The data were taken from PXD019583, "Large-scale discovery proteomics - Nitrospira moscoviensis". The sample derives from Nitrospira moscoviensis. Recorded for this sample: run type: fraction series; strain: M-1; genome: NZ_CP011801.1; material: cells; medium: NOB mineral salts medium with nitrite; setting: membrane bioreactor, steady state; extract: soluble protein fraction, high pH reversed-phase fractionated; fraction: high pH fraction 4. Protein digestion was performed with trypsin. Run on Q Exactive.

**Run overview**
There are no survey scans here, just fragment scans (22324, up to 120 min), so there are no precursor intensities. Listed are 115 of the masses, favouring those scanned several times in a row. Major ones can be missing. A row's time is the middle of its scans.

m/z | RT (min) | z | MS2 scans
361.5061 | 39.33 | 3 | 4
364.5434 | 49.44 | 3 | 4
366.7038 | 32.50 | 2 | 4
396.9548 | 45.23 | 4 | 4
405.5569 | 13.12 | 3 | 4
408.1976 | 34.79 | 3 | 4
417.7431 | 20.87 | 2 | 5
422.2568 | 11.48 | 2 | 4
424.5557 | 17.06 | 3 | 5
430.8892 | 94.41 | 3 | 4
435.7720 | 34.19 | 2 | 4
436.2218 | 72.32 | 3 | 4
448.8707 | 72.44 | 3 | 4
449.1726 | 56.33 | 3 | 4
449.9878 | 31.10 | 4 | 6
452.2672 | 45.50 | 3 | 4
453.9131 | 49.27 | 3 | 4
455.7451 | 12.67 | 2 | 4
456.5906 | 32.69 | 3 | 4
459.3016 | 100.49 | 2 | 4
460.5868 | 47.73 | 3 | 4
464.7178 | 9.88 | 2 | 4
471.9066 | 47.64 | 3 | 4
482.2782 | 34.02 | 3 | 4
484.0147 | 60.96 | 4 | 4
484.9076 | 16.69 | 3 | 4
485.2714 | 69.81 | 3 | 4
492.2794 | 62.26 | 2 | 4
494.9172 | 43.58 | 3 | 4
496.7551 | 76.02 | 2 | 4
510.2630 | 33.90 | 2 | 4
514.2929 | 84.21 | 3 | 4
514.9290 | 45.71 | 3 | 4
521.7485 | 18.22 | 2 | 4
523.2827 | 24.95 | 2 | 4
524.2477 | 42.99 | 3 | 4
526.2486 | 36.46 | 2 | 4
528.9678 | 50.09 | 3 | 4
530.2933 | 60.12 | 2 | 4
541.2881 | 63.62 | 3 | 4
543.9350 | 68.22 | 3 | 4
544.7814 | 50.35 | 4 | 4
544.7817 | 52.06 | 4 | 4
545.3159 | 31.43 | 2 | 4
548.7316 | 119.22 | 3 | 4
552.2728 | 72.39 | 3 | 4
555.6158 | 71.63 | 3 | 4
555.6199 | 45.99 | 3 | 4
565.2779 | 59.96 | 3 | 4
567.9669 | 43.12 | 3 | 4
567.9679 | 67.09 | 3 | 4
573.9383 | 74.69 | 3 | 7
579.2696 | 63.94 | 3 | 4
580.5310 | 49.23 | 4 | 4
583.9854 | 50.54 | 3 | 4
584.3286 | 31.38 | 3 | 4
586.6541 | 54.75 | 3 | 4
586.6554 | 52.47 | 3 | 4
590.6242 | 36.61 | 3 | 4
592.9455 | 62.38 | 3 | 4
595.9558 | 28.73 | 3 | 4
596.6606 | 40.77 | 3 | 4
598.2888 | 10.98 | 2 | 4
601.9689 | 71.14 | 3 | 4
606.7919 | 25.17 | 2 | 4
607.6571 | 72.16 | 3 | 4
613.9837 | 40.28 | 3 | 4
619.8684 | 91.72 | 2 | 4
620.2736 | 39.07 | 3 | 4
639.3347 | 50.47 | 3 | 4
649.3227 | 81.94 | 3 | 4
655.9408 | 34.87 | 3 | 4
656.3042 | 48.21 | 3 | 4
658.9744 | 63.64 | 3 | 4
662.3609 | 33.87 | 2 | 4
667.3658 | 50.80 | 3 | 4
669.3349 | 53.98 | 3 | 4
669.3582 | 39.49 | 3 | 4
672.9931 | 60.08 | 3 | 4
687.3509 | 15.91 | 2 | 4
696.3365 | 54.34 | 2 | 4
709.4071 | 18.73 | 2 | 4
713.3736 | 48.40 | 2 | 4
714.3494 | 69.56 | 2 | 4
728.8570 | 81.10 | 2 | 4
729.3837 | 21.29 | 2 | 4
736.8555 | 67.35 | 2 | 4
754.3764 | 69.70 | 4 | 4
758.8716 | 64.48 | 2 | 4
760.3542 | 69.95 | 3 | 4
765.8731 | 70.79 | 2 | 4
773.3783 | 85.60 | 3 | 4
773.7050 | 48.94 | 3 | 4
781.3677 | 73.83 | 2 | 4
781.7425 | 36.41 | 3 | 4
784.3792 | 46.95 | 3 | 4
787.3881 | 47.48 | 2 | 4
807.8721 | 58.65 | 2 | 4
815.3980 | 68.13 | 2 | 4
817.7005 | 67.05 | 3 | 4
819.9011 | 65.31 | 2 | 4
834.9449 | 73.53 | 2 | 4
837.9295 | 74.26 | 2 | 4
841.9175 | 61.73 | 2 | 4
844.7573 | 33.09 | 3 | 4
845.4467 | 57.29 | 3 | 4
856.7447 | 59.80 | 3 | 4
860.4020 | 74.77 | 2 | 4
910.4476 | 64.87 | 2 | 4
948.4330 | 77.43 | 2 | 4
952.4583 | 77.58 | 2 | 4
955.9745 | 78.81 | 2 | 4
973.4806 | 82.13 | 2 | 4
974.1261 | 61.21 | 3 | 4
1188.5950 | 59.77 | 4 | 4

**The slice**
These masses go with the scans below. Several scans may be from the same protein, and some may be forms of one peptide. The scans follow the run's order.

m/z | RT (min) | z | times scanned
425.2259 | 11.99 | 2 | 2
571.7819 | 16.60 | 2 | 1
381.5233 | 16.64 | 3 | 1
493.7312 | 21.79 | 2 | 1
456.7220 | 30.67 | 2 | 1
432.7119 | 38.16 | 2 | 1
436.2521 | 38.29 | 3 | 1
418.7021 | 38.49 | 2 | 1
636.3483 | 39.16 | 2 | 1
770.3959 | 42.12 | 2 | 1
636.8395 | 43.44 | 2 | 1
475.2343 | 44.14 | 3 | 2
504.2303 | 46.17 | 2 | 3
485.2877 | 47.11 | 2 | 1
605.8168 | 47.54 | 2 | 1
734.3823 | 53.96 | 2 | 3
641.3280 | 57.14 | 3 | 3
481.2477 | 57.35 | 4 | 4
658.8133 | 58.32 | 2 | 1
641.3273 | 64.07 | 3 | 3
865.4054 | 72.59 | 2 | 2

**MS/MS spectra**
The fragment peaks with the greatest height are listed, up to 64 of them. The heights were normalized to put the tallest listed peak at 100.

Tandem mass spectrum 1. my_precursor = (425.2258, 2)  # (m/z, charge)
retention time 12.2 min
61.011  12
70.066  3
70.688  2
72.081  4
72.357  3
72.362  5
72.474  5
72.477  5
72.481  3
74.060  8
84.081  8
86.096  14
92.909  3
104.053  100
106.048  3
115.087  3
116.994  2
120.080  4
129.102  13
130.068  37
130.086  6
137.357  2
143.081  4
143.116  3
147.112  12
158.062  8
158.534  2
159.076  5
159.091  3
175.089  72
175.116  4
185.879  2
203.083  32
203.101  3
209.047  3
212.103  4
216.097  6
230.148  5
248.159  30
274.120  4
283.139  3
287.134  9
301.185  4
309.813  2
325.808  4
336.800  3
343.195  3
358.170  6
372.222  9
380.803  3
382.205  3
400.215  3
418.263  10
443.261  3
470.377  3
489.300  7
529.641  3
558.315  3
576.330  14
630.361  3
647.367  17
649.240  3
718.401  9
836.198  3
Fragment annotation: 147.112: y1+ +K, 248.159: y2+ +T, 418.263: y4+ +GI, 489.300: y5+ +A, 576.330: y6+ +S, 647.367: y7+ +A, 718.401: y8+ +A, 203.083: b2+ +MA, 274.120: b3+ +A, 129.102: y1-H2O+, 130.086: y1-NH3+, 230.148: y2-H2O+, 558.315: y6-H2O+, 175.089: a2+, 115.087: int. AA-CO, 143.081: int. AA, 159.076: int. AS, 216.097: int. SAG, 287.134: int. ASAG, 343.195: int. AGIT, 74.060: immonium T, 84.081: immonium K-NH3, 86.096: immonium L/I, 104.053: immonium M
Sequence: MAASAGITK (0.99)
From: HU, DNA-binding transcriptional regulator, beta subunit (hupB, A0A0K2G735)

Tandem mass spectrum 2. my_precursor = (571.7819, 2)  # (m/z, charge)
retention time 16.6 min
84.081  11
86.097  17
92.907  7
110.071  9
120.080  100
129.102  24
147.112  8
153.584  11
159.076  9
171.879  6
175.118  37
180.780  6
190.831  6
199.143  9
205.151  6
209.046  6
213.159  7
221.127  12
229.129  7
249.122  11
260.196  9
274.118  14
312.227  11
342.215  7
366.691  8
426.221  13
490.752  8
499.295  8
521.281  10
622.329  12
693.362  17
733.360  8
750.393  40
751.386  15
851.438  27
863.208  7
Fragment annotation: 175.118: y1+ +R, 521.281: y4+ +SMK, 622.329: y5+ +T, 693.362: y6+ +A, 750.393: y7+ +G, 851.438: y8+ +T, 426.221: y8++, 733.360: y7-NH3+, 366.691: y7-H2O++, 490.752: y9-H2O++, 274.118: b3-H2O+, 159.076: int. TG, 221.127: int. FT-CO, 249.122: int. FT, 84.081: immonium K-NH3, 120.080: immonium F
Sequence: GSFTGATSMKR (0.99)
From: Nitrogen assimilation regulatory protein NtrX (ntrX, A0A0K2G9K9)

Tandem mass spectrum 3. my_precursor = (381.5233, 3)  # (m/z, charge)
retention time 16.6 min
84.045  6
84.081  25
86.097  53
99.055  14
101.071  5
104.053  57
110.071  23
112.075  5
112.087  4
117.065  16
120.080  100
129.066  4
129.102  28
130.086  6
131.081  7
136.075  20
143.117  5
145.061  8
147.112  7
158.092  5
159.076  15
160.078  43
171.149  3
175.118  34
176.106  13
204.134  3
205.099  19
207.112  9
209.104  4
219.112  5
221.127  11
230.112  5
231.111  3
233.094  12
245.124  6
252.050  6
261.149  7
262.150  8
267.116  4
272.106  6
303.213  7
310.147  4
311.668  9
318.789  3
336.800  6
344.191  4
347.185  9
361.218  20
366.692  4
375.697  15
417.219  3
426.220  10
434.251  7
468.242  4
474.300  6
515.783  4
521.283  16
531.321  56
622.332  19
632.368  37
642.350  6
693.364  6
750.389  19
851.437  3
Same neutral mass as scan 2, at another charge and at about the same time. Recurring here: that scan's y1+, y4+, y5+, y6+, y7+, y8+ and y8++.
Fragment annotation: 175.118: y1+ +R, 303.213: y2+ +K, 434.251: y3+ +M, 521.283: y4+ +S, 261.149: y4++, 622.332: y5+ +T, 311.668: y5++, 693.364: y6+ +A, 347.185: y6++, 750.389: y7+ +G, 375.697: y7++, 851.437: y8+ +T, 426.220: y8++, 145.061: b2+ +GS, 158.092: y1-NH3+, 366.692: y7-H2O++, 417.219: y8-H2O++, 117.065: a2+, 230.112: int. TGA, 84.081: immonium K-NH3, 104.053: immonium M, 112.087: immonium R-NH3, 120.080: immonium F
Sequence: GSFTGATSMKR (0.99)
From: Nitrogen assimilation regulatory protein NtrX (ntrX, A0A0K2G9K9)

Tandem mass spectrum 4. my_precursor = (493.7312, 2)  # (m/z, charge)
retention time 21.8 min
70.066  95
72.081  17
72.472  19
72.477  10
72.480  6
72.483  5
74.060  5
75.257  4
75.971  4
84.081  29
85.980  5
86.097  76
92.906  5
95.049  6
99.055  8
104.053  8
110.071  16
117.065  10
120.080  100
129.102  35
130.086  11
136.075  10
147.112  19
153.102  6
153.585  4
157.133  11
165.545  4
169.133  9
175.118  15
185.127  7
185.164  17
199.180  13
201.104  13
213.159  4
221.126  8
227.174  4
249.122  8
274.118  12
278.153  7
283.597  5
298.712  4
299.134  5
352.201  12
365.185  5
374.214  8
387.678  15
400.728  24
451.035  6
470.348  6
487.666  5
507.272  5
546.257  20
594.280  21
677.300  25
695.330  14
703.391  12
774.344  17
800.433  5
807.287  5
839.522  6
Against scan 3, the neutral mass is about 156.10 Da lighter. Shifted by that mass: scan 3's y2+ to 147.112 (y1+ here), y3+ to 278.153 (y2+ here), y4+ to 365.185 (y3+ here), y7+ to 594.280 (y6+ here), y8+ to 695.330 (y7+ here).
Fragment annotation: 147.112: y1+ +K, 278.153: y2+ +M, 365.185: y3+ +S, 594.280: y6+ +GAT, 695.330: y7+ +T, 129.102: y1-H2O+, 130.086: y1-NH3+, 274.118: b3-H2O+, 117.065: a2+, 74.060: immonium T, 84.081: immonium K-NH3, 104.053: immonium M, 120.080: immonium F
Sequence: GSFTGATSMK (0.99)
From: Nitrogen assimilation regulatory protein NtrX (ntrX, A0A0K2G9K9)

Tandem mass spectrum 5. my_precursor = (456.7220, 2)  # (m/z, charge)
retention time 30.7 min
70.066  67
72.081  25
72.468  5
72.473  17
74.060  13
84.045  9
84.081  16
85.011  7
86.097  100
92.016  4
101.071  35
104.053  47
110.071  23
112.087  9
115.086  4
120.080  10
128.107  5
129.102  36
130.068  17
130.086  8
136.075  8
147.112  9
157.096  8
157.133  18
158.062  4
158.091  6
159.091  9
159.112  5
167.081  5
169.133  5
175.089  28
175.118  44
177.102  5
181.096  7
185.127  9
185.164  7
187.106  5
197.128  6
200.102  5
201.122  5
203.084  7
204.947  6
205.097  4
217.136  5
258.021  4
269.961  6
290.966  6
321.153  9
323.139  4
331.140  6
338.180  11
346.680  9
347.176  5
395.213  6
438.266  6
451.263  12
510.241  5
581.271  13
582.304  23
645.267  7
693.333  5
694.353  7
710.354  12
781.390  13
Fragment annotation: 175.118: y1+ +R, 338.180: y2+ +Y, 451.263: y3+ +I, 582.304: y4+ +M, 710.354: y5+ +Q, 781.390: y6+ +A, 203.084: b2+ +MA, 331.140: b3+ +Q, 158.091: y1-NH3+, 321.153: y2-NH3+, 693.333: y5-NH3+, 347.176: y5-NH3++, 175.089: a2+, 84.045: immonium Q-NH3, 86.097: immonium L/I, 101.071: immonium Q, 104.053: immonium M, 112.087: immonium R-NH3, 136.075: immonium Y
Sequence: MAQMIYR (0.99)
From: Putative UDP-alpha-N-acetylglucosamine 3-alpha-N-acetyl-L-fucosaminyltransferase (NITMOv2_3490, A0A0K2GGZ6)

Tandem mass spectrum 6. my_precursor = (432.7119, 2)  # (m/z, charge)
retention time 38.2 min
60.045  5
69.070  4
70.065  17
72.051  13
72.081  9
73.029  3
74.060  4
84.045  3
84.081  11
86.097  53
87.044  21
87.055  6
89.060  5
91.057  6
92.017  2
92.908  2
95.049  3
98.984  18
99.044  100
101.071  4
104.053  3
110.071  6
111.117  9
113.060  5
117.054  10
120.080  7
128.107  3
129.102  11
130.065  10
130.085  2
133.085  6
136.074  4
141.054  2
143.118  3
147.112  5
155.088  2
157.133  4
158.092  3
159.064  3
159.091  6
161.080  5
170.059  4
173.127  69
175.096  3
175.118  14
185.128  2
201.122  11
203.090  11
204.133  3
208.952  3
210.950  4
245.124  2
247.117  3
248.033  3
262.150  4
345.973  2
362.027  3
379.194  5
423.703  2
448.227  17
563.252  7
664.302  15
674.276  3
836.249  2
Fragment annotation: 175.118: y1+ +R, 262.150: y2+ +S, 448.227: y3+ +W, 563.252: y4+ +D, 664.302: y5+ +T, 201.122: b2+ +SL, 158.092: y1-NH3+, 245.124: y2-NH3+, 60.045: a1+, 173.127: a2+, 423.703: precursor-H2O++, 74.060: immonium T, 86.097: immonium L/I, 159.091: immonium W
Sequence: SLTDWSR (0.99)
From: uroporphyrinogen-III C-methyltransferase (cobA, A0A0K2GAM7)

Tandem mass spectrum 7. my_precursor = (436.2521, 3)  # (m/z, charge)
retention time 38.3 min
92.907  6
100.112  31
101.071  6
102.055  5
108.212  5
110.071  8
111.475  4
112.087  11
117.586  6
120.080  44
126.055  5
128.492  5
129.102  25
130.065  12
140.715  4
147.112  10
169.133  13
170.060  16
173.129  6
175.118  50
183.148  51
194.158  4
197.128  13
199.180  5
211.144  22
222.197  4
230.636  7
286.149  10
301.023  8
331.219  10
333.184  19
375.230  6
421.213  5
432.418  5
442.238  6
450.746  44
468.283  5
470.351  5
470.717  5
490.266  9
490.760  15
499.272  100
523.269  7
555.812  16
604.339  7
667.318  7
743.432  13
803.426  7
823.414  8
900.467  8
Fragment annotation: 175.118: y1+ +R, 331.219: y2+ +R, 230.636: y3++ +E, 803.426: y6+ +LTE, 450.746: y7++ +P, 499.272: y8++ +P, 333.184: y8+++, 555.812: y9++ +L, 604.339: y10++ +P, 197.128: b2+ +VP, 286.149: y4-H2O++, 442.238: y7-NH3++, 490.266: y8-H2O++, 490.760: y8-NH3++, 169.133: a2+, 183.148: int. PL-CO, 211.144: int. PL, 102.055: immonium E, 112.087: immonium R-NH3
Sequence: VPLPPLTEERR (0.99)
From: Ribosome-recycling factor (frr, A0A0K2GB51)

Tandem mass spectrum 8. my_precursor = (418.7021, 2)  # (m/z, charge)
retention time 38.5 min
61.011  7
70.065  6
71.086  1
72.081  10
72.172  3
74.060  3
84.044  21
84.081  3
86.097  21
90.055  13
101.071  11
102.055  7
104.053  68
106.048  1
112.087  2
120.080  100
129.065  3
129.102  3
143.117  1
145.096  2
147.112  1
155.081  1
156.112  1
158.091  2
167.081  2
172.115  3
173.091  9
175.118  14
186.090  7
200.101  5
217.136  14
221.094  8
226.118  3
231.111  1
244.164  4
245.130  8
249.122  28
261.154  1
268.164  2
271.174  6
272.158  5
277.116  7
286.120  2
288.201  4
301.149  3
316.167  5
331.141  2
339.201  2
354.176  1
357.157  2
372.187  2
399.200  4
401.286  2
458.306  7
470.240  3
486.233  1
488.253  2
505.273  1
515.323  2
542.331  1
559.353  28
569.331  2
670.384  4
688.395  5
Fragment annotation: 90.055: y1+ +A, 221.094: y2+ +M, 245.130: b2+ +ML, 316.167: b3+ +A, 488.253: b5+ +TA, 331.141: y3-H2O+, 399.200: b4-H2O+, 470.240: b5-H2O+, 217.136: a2+, 301.149: int. TAQ, 372.187: int. ATAQ, 74.060: immonium T, 84.044: immonium Q-NH3, 86.097: immonium L/I, 101.071: immonium Q, 104.053: immonium M
Sequence: MLATAQMA (0.98)
From: Adenylate kinase (adk, A0A0K2G9N7)
Probable co-eluting peptide: FETGLIR, 2+, precursor 418.24. Ions: 175.118: y1+, 277.116: b2+, 288.201: y2+, 401.286: y3+, 458.306: y4+, 559.353: y5+, 688.395: y6+

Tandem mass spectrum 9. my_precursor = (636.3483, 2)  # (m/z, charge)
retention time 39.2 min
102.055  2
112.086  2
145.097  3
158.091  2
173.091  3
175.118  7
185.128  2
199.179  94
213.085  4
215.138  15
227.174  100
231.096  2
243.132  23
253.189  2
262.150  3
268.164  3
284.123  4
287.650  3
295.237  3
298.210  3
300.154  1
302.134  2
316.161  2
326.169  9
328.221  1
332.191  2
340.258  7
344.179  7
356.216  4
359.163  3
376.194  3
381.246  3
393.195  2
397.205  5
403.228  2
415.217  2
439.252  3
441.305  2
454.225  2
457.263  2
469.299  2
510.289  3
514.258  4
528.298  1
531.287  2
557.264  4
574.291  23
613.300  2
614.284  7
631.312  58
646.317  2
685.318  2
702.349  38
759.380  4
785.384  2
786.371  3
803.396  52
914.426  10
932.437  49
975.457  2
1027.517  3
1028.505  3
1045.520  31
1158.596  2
Fragment annotation: 175.118: y1+ +R, 262.150: y2+ +S, 376.194: y3+ +N, 574.291: y5+ +PT, 631.312: y6+ +G, 316.161: y6++, 702.349: y7+ +A, 803.396: y8+ +T, 932.437: y9+ +E, 1045.520: y10+ +I, 1158.596: y11+ +L, 227.174: b2+ +LL, 340.258: b3+ +I, 469.299: b4+ +E, 158.091: y1-NH3+, 359.163: y3-NH3+, 557.264: y5-NH3+, 613.300: y6-H2O+, 614.284: y6-NH3+, 685.318: y7-NH3+, 785.384: y8-H2O+, 786.371: y8-NH3+, 393.195: y8-H2O++, 914.426: y9-H2O+, 1027.517: y10-H2O+, 514.258: y10-H2O++, 199.179: a2+, 441.305: a4+, 145.097: int. TA-CO, 173.091: int. TA, 213.085: int. ET-H2O, 215.138: int. IE-CO, 231.096: int. ET, 243.132: int. IE, 284.123: int. ETA-H2O, 302.134: int. ETA, 326.169: int. IET-H2O, 344.179: int. IET, 356.216: int. LIE, 415.217: int. IETA, 457.263: int. LIET, 102.055: immonium E, 112.086: immonium R-NH3
Sequence: LLIETAGPTNSR (0.99)
From: Nitrogen assimilation regulatory protein NtrX (ntrX, A0A0K2G9K9)
Probable co-eluting peptide: ILADTLDQANAK, 2+, precursor 636.84. Ions: 298.210: b3+, 332.191: y3+, 403.228: y4+, 531.287: y5+

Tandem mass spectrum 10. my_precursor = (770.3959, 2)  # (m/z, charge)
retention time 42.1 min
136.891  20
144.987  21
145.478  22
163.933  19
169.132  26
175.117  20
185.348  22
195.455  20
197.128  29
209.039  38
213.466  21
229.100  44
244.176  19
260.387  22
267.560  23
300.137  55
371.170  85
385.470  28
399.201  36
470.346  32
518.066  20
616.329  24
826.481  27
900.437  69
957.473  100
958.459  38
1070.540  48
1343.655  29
Fragment annotation: 175.117: y1+ +R, 900.437: y8+, 957.473: y9+ +G, 1070.540: y10+ +I, 1343.655: y13+ +MAA, 197.128: b2+ +VP, 399.201: b4+ +MA, 169.132: a2+, 371.170: int. PMAA
Sequence: VPMAAIGPQTEQAAR (0.90)
From: uroporphyrinogen-III C-methyltransferase (cobA, A0A0K2GAM7)

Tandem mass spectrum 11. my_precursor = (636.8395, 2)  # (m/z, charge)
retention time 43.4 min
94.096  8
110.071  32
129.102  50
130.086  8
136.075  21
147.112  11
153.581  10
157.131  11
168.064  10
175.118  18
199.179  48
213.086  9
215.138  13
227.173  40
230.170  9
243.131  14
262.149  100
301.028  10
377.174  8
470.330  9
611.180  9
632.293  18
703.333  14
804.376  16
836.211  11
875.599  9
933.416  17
Against scan 9, this peptide measures about 0.98 Da heavier. Recurring here: that scan's b2+, y1+ and y2+. Shifted by that mass: scan 9's y3+ to 377.174, y6+ to 632.293, y7+ to 703.333, y8+ to 804.376, y9+ to 933.416.
Fragment annotation: 175.118: y1+ +R, 262.149: y2+ +S, 377.174: y3+ +N[+0.9840], 632.293: y6+ +GPT, 703.333: y7+ +A, 804.376: y8+ +T, 933.416: y9+ +E, 227.173: b2+ +LL, 199.179: a2+, 215.138: int. IE-CO, 243.131: int. IE
Sequence: LLIETAGPTN[+0.9840]SR (0.99)
From: Nitrogen assimilation regulatory protein NtrX (ntrX, A0A0K2G9K9)

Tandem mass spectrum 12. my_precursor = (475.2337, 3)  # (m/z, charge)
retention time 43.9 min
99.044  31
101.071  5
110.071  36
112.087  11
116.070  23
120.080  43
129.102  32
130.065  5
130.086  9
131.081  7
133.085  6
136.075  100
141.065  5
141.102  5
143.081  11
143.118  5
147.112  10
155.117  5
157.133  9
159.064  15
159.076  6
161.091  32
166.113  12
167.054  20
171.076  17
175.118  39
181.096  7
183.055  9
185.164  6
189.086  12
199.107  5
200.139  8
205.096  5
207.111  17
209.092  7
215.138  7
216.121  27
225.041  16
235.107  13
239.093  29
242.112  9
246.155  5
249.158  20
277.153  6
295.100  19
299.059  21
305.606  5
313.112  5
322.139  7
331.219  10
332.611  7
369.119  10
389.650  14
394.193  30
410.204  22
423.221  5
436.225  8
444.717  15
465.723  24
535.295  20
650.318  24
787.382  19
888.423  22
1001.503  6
Fragment annotation: 175.118: y1+ +R, 436.225: y3+ +FN, 535.295: y4+ +V, 650.318: y5+ +D, 787.382: y6+ +H, 394.193: y6++, 888.423: y7+ +T, 444.717: y7++, 1001.503: y8+ +L, 189.086: b2+ +TS, 171.076: b2-H2O+, 242.112: b3-H2O+, 161.091: a2+, 131.081: int. SA-CO, 141.065: int. SA-H2O, 159.076: int. SA, 207.111: int. AY-CO, 215.138: int. LT, 235.107: int. AY, 249.158: int. YL-CO, 277.153: int. YL, 322.139: int. SAY, 110.071: immonium H, 112.087: immonium R-NH3, 120.080: immonium F, 136.075: immonium Y
Sequence: TSAYLTHDVFNR (0.99)
From: Glycine dehydrogenase (decarboxylating) (gcvP, A0A0K2G6R6)

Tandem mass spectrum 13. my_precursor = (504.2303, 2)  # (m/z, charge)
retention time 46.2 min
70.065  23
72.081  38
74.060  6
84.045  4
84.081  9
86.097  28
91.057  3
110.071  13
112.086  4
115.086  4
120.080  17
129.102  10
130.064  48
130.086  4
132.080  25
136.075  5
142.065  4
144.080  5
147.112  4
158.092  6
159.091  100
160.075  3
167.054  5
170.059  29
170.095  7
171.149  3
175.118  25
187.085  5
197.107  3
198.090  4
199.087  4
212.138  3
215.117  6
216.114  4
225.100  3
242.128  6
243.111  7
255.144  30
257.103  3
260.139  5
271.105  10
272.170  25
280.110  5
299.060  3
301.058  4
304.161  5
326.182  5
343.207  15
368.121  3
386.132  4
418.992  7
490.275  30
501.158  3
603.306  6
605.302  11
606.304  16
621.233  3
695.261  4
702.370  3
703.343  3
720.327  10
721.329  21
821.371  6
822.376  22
Fragment annotation: 175.118: y1+ +R, 272.170: y2+ +P, 343.207: y3+ +A, 490.275: y4+ +F, 605.302: y5+ +D, 720.327: y6+ +D, 821.371: y7+ +T, 158.092: y1-NH3+, 255.144: y2-NH3+, 326.182: y3-NH3+, 260.139: a2+, 70.065: immonium P, 74.060: immonium T, 112.086: immonium R-NH3, 120.080: immonium F, 159.091: immonium W
Sequence: WTDDFAPR (0.99)
From: CRISPR-associated protein Cas7/Cst2/DevR (devR, A0A0K2GBH8)

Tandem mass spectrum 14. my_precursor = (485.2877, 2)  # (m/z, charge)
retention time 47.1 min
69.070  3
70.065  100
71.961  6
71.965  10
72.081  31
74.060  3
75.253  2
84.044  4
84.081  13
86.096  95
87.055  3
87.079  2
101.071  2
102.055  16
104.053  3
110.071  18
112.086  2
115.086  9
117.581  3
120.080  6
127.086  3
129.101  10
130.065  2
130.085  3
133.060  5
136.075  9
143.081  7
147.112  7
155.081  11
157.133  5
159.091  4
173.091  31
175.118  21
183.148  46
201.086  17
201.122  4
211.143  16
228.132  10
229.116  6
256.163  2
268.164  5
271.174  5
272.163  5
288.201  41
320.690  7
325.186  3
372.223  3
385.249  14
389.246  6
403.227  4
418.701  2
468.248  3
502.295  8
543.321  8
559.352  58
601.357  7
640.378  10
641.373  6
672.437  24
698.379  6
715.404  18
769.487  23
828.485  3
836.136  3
Fragment annotation: 175.118: y1+ +R, 288.201: y2+ +I, 389.246: y3+ +T, 559.352: y5+ +GL, 672.437: y6+ +L, 769.487: y7+ +P, 385.249: y7++, 201.086: b2+ +AE, 468.248: b5+ +PLG, 271.174: y2-NH3+, 372.223: y3-NH3+, 173.091: a2+, 183.148: int. PL-CO, 211.143: int. PL, 268.164: int. PLG, 70.065: immonium P, 74.060: immonium T, 84.044: immonium E-H2O, 86.096: immonium L/I, 102.055: immonium E, 112.086: immonium R-NH3
Sequence: AEPLGLTIR (0.99)
From: Glycine dehydrogenase (decarboxylating) (gcvP, A0A0K2G6R6)
Probable co-eluting peptide: AAINVVDLR, 2+, precursor 485.79. Ions: 143.081: b2+, 256.163: b3+, 403.227: y3+, 502.295: y4+, 715.404: y6+, 828.485: y7+

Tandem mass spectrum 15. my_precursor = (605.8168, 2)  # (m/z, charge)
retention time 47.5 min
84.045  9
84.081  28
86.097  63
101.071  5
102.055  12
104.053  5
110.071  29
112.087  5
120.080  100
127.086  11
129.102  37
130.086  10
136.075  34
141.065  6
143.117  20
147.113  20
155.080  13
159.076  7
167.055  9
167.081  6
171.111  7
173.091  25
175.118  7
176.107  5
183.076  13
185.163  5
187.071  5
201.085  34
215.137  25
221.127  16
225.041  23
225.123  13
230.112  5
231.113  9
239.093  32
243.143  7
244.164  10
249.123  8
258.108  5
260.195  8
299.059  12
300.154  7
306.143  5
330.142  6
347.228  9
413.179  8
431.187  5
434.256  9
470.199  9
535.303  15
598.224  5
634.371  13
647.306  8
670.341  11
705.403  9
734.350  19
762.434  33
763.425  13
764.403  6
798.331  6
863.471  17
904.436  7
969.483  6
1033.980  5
Fragment annotation: 147.113: y1+ +K, 260.195: y2+ +L, 347.228: y3+ +S, 434.256: y4+ +S, 535.303: y5+ +T, 634.371: y6+ +V, 705.403: y7+ +A, 762.434: y8+ +G, 863.471: y9+ +T, 201.085: b2+ +EA, 129.102: y1-H2O+, 130.086: y1-NH3+, 183.076: b2-H2O+, 330.142: b3-H2O+, 431.187: b4-H2O+, 102.055: a1+, 173.091: a2+, 141.065: int. TG-H2O, 143.117: int. AV-CO, 159.076: int. TG, 171.111: int. AV, 221.127: int. FT-CO, 230.112: int. TGA, 231.113: int. FT-H2O, 249.123: int. FT, 306.143: int. FTG, 84.045: immonium E-H2O, 84.081: immonium K-NH3, 86.097: immonium L/I, 120.080: immonium F
Sequence: EAFTGAVTSSLK (0.99)
From: HU, DNA-binding transcriptional regulator, beta subunit (hupB, A0A0K2G735)

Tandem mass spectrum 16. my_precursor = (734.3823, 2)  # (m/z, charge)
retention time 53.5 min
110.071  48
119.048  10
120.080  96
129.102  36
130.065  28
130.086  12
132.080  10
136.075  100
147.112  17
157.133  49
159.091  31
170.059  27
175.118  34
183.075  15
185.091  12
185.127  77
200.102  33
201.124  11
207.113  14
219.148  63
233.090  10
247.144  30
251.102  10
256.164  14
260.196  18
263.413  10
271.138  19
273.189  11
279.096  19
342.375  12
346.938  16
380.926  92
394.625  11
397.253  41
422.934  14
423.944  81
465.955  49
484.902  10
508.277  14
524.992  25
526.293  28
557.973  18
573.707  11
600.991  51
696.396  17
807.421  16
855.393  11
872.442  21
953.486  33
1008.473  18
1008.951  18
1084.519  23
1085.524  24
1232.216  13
Fragment annotation: 147.112: y1+ +K, 260.196: y2+ +L, 397.253: y3+ +H, 526.293: y4+ +E, 696.396: y6+ +AV, 953.486: y8+ +EQ, 1084.519: y9+ +M, 185.127: b2+ +LA, 256.164: b3+ +A, 129.102: y1-H2O+, 130.086: y1-NH3+, 508.277: y4-H2O+, 807.421: y7-NH3+, 157.133: a2+, 271.138: int. AAQ, 110.071: immonium H, 1085.524: y9+ isotope
Sequence: LAAQMEQAVEHLK (0.99)
From: Ribosome-recycling factor (frr, A0A0K2GB51)

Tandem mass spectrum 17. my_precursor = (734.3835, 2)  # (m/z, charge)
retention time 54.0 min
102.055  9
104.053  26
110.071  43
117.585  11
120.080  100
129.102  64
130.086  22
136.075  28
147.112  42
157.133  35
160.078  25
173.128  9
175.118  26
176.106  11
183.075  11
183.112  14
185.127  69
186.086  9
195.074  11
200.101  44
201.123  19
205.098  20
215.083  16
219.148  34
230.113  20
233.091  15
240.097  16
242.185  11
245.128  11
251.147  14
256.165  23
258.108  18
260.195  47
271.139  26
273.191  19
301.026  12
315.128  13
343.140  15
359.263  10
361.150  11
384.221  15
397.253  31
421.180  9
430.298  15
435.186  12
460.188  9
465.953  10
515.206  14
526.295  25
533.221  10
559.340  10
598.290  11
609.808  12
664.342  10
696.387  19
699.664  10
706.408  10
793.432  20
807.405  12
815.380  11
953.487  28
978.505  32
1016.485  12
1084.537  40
Same precursor as scan 16 and at about the same time. Recurring here: scan 16's b2+, b3+, y1+, y2+, y3+, y4+ and y9+.
Fragment annotation: 147.112: y1+ +K, 260.195: y2+ +L, 397.253: y3+ +H, 526.295: y4+ +E, 1084.537: y9+, 185.127: b2+ +LA, 256.165: b3+ +A, 384.221: b4+ +Q, 129.102: y1-H2O+, 130.086: y1-NH3+, 242.185: y2-H2O+, 598.290: y10-NH3++, 157.133: a2+, 271.139: int. AAQ, 102.055: immonium E, 104.053: immonium M, 110.071: immonium H
Sequence: LAAQMEQAVEHLK (0.99)
From: Ribosome-recycling factor (frr, A0A0K2GB51)
Probable co-eluting peptide: MTQEGQSFEAVLK, 2+, precursor 734.35. Ions: 233.091: b2+, 359.263: y3+, 361.150: b3+, 430.298: y4+, 559.340: y5+, 706.408: y6+

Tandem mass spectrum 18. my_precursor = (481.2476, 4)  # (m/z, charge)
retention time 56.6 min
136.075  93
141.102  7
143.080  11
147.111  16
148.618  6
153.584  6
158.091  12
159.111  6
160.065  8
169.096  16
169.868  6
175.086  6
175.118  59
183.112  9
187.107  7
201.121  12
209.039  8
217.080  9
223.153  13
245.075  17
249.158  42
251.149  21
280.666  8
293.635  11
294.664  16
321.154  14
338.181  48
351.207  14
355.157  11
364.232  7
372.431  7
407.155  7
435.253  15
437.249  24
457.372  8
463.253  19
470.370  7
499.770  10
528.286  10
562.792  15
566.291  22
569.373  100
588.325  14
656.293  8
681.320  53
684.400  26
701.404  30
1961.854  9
Fragment annotation: 175.118: y1+ +R, 338.181: y2+ +Y, 437.249: y3+ +V, 566.291: y4+ +E, 681.320: y5+ +D, 251.149: b2+ +HL, 364.232: b3+ +L, 588.325: b5+ +SH, 294.664: b5++, 701.404: b6+ +L, 351.207: b6++, 435.253: b8++ +PA, 499.770: b9++ +E, 528.286: b10++ +G, 158.091: y1-NH3+, 321.154: y2-NH3+, 562.792: b11-H2O++, 223.153: a2+, 141.102: int. PA-CO, 159.111: int. SV-CO, 169.096: int. PA, 183.112: int. LS-H2O, 187.107: int. SV, 201.121: int. LS, 217.080: int. DE-CO, 245.075: int. DE, 355.157: int. PAEG, 136.075: immonium Y
Sequence: HLLSHLPAEGSVDEVYR (0.99)
From: Adenylate kinase (adk, A0A0K2G9N7)

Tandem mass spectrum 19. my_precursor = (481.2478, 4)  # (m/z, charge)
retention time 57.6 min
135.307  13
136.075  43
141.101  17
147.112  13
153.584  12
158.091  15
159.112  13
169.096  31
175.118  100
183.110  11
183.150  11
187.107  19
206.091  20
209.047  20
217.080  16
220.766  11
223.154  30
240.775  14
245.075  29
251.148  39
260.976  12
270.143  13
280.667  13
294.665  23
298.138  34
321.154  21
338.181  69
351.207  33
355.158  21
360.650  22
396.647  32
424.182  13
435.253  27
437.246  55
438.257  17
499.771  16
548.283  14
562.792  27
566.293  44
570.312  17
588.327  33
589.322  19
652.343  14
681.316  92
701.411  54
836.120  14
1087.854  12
Same precursor as scan 18. Recurring here: that scan's b6++, b8++, b9++, y1+, y2+, y3+, y4+ and y5+.
Fragment annotation: 175.118: y1+ +R, 338.181: y2+ +Y, 437.246: y3+ +V, 566.293: y4+ +E, 681.316: y5+ +D, 251.148: b2+ +HL, 588.327: b5+ +LSH, 294.665: b5++, 701.411: b6+ +L, 351.207: b6++, 435.253: b8++ +PA, 499.771: b9++ +E, 158.091: y1-NH3+, 321.154: y2-NH3+, 548.283: y4-H2O+, 570.312: b5-H2O+, 562.792: b11-H2O++, 223.154: a2+, 141.101: int. PA-CO, 159.112: int. SV-CO, 169.096: int. PA, 187.107: int. SV, 217.080: int. DE-CO, 245.075: int. DE, 298.138: int. PAE, 355.158: int. PAEG, 136.075: immonium Y
Sequence: HLLSHLPAEGSVDEVYR (0.99)
From: Adenylate kinase (adk, A0A0K2G9N7)

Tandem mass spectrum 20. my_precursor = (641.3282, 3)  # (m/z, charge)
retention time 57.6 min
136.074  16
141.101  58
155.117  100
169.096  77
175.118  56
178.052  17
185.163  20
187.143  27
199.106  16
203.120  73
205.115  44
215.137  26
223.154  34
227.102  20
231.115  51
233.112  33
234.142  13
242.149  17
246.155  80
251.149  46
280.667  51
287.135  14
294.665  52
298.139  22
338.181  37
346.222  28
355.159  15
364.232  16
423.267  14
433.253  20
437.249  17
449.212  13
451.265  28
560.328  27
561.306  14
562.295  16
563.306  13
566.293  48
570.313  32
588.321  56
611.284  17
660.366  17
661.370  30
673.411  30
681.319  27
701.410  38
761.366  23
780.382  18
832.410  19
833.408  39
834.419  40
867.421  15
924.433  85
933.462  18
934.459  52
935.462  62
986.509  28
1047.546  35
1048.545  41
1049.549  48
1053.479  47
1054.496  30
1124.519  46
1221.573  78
Same neutral mass as scan 19, at another charge and at about the same time. Shared peaks include that scan's b5+, b5++, b6+, y1+, y2+, y3+, y4+ and y5+.
Fragment annotation: 175.118: y1+ +R, 338.181: y2+ +Y, 437.249: y3+ +V, 566.293: y4+ +E, 681.319: y5+ +D, 780.382: y6+ +V, 867.421: y7+ +S, 924.433: y8+ +G, 1053.479: y9+ +E, 1124.519: y10+ +A, 1221.573: y11+ +P, 611.284: y11++, 251.149: b2+ +HL, 364.232: b3+ +L, 451.265: b4+ +S, 588.321: b5+ +H, 294.665: b5++, 701.410: b6+ +L, 346.222: b3-H2O+, 433.253: b4-H2O+, 570.313: b5-H2O+, 223.154: a2+, 423.267: a4+, 560.328: a5+, 673.411: a6+, 298.139: int. PAE, 355.159: int. PAEG, 136.074: immonium Y
Sequence: HLLSHLPAEGSVDEVYR (0.99)
From: Adenylate kinase (adk, A0A0K2G9N7)

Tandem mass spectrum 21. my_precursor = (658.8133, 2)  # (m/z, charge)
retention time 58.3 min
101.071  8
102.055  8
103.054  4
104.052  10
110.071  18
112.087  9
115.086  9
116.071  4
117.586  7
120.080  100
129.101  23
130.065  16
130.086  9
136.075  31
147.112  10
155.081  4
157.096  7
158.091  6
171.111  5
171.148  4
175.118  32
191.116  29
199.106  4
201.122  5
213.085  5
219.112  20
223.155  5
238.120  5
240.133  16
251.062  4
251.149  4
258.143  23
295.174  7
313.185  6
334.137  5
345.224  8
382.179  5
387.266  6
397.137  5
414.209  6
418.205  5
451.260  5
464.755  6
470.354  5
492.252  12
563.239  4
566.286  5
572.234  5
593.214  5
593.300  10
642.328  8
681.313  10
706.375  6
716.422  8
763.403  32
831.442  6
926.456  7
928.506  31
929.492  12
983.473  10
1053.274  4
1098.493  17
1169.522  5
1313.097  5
Fragment annotation: 175.118: y1+ +R, 492.252: y4+ +GPY, 593.300: y5+ +T, 706.375: y6+ +L, 763.403: y7+ +G, 926.456: y8+ +Y, 219.112: b2+ +FA, 334.137: b3+ +D, 158.091: y1-NH3+, 418.205: y3-NH3+, 191.116: a2+, 155.081: int. GP, 171.111: int. GL, 112.087: immonium R-NH3, 120.080: immonium F, 136.075: immonium Y
Sequence: FADGYGLTGPYR (0.99)
From: Putative UDP-alpha-N-acetylglucosamine 3-alpha-N-acetyl-L-fucosaminyltransferase (NITMOv2_3490, A0A0K2GGZ6)
Probable co-eluting peptide: VGTMPDESILVR, 2+, precursor 658.84. Ions: 157.096: b2+, 258.143: b3+, 387.266: y3+, 716.422: y6+, 928.506: y8+

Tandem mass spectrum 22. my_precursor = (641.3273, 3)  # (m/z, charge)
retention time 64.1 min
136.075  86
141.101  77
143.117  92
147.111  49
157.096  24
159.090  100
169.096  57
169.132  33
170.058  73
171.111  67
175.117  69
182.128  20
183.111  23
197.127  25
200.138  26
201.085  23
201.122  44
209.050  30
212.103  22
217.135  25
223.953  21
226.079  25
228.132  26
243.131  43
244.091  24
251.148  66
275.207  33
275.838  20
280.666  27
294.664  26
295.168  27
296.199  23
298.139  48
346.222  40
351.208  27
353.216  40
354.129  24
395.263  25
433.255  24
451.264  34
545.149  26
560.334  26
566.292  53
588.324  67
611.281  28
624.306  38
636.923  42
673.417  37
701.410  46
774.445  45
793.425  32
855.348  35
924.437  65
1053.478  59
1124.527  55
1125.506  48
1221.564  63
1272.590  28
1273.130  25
Same neutral mass as scan 18, in a different charge state, but 7 min later. The peaks in common include that scan's b2+, b5+, b5++, b6+, b6++, y1+ and y4+.
Fragment annotation: 175.117: y1+ +R, 566.292: y4+ +EVY, 924.437: y8+, 1053.478: y9+ +E, 1124.527: y10+ +A, 1221.564: y11+ +P, 611.281: y11++, 251.148: b2+ +HL, 451.264: b4+ +LS, 588.324: b5+ +H, 294.664: b5++, 701.410: b6+ +L, 351.208: b6++, 346.222: b3-H2O+, 433.255: b4-H2O+, 217.135: b4-H2O++, 298.139: int. PAE, 136.075: immonium Y
Sequence: HLLSHLPAEGSVDEVYR (0.99)
From: Adenylate kinase (adk, A0A0K2G9N7)

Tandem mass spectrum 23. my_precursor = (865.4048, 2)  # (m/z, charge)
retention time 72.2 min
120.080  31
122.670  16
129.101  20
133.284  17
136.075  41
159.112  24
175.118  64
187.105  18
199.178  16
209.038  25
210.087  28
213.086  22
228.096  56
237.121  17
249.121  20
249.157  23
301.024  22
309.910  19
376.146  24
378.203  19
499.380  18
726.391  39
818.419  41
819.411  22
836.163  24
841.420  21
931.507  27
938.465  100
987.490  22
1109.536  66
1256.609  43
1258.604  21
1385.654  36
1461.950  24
Fragment annotation: 175.118: y1+ +R, 726.391: y6+, 841.420: y7+ +D, 938.465: y8+ +P, 1109.536: y10+ +GN, 1256.609: y11+ +F, 1385.654: y12+ +E, 228.096: b3-H2O+, 213.086: int. PD, 120.080: immonium F, 136.075: immonium Y
Sequence: ASSVEFGNPDFVAYAR (0.90)
From: Thiamine pyrophosphate enzyme, central domain family (NITMOv2_4047, A0A0K2GHN4)

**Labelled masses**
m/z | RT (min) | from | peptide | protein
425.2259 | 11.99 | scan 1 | MAASAGITK | hupB
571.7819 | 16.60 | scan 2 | GSFTGATSMKR | ntrX
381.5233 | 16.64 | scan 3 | GSFTGATSMKR | ntrX
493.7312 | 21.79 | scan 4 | GSFTGATSMK | ntrX
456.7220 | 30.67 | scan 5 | MAQMIYR | Putative UDP-alpha-N-acetylglucosamine 3-alpha-N-acetyl-L-fucosaminyltransferase (A0A0K2GGZ6)
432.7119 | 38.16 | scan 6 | SLTDWSR | cobA
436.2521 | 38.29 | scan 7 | VPLPPLTEERR | frr
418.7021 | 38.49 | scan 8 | MLATAQMA | adk
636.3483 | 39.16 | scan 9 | LLIETAGPTNSR | ntrX
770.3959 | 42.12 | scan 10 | VPMAAIGPQTEQAAR | cobA
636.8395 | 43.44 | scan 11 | LLIETAGPTN[+0.9840]SR | ntrX
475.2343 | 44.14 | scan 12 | TSAYLTHDVFNR | gcvP
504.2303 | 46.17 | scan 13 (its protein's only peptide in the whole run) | WTDDFAPR | devR (rests on one peptide)
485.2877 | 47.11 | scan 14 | AEPLGLTIR | gcvP
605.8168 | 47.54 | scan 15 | EAFTGAVTSSLK | hupB
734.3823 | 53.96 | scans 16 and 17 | LAAQMEQAVEHLK | frr
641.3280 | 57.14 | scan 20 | HLLSHLPAEGSVDEVYR | adk
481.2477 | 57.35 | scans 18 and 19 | HLLSHLPAEGSVDEVYR | adk
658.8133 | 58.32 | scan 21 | FADGYGLTGPYR | Putative UDP-alpha-N-acetylglucosamine 3-alpha-N-acetyl-L-fucosaminyltransferase (A0A0K2GGZ6)
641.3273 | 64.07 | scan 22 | HLLSHLPAEGSVDEVYR | adk
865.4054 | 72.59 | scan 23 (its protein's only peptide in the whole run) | ASSVEFGNPDFVAYAR | Thiamine pyrophosphate enzyme, central domain family (A0A0K2GHN4) (rests on one peptide)

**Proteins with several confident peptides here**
- Scans 1 and 15: 2 peptides of HU, DNA-binding transcriptional regulator, beta subunit (hupB, A0A0K2G735). These scans cover residues 10-18 and 26-37 of its 90 residues.
- Scans 2, 3, 4, 9 and 11: 3 peptides of Nitrogen assimilation regulatory protein NtrX (ntrX, A0A0K2G9K9). These scans cover residues 152-163 and 215-225 of its 464 residues.
- Scans 5 and 21: 2 peptides of Putative UDP-alpha-N-acetylglucosamine 3-alpha-N-acetyl-L-fucosaminyltransferase (NITMOv2_3490, A0A0K2GGZ6). These scans cover residues 45-56 and 161-167 of its 421 residues.
- Scans 6 and 10: 2 peptides of uroporphyrinogen-III C-methyltransferase (cobA, A0A0K2GAM7). These scans cover residues 160-166 and 448-462 of its 491 residues.
- Scans 7, 16 and 17: 2 peptides of Ribosome-recycling factor (frr, A0A0K2GB51). These scans cover residues 11-23 and 102-112 of its 187 residues.
- Scans 8, 18, 19, 20 and 22: 2 peptides of Adenylate kinase (adk, A0A0K2G9N7). These scans cover residues 190-206 and 211-218 of its 218 residues.
- Scans 12 and 14: 2 peptides of Glycine dehydrogenase (decarboxylating) (gcvP, A0A0K2G6R6). These scans cover residues 192-200 and 472-483 of its 962 residues.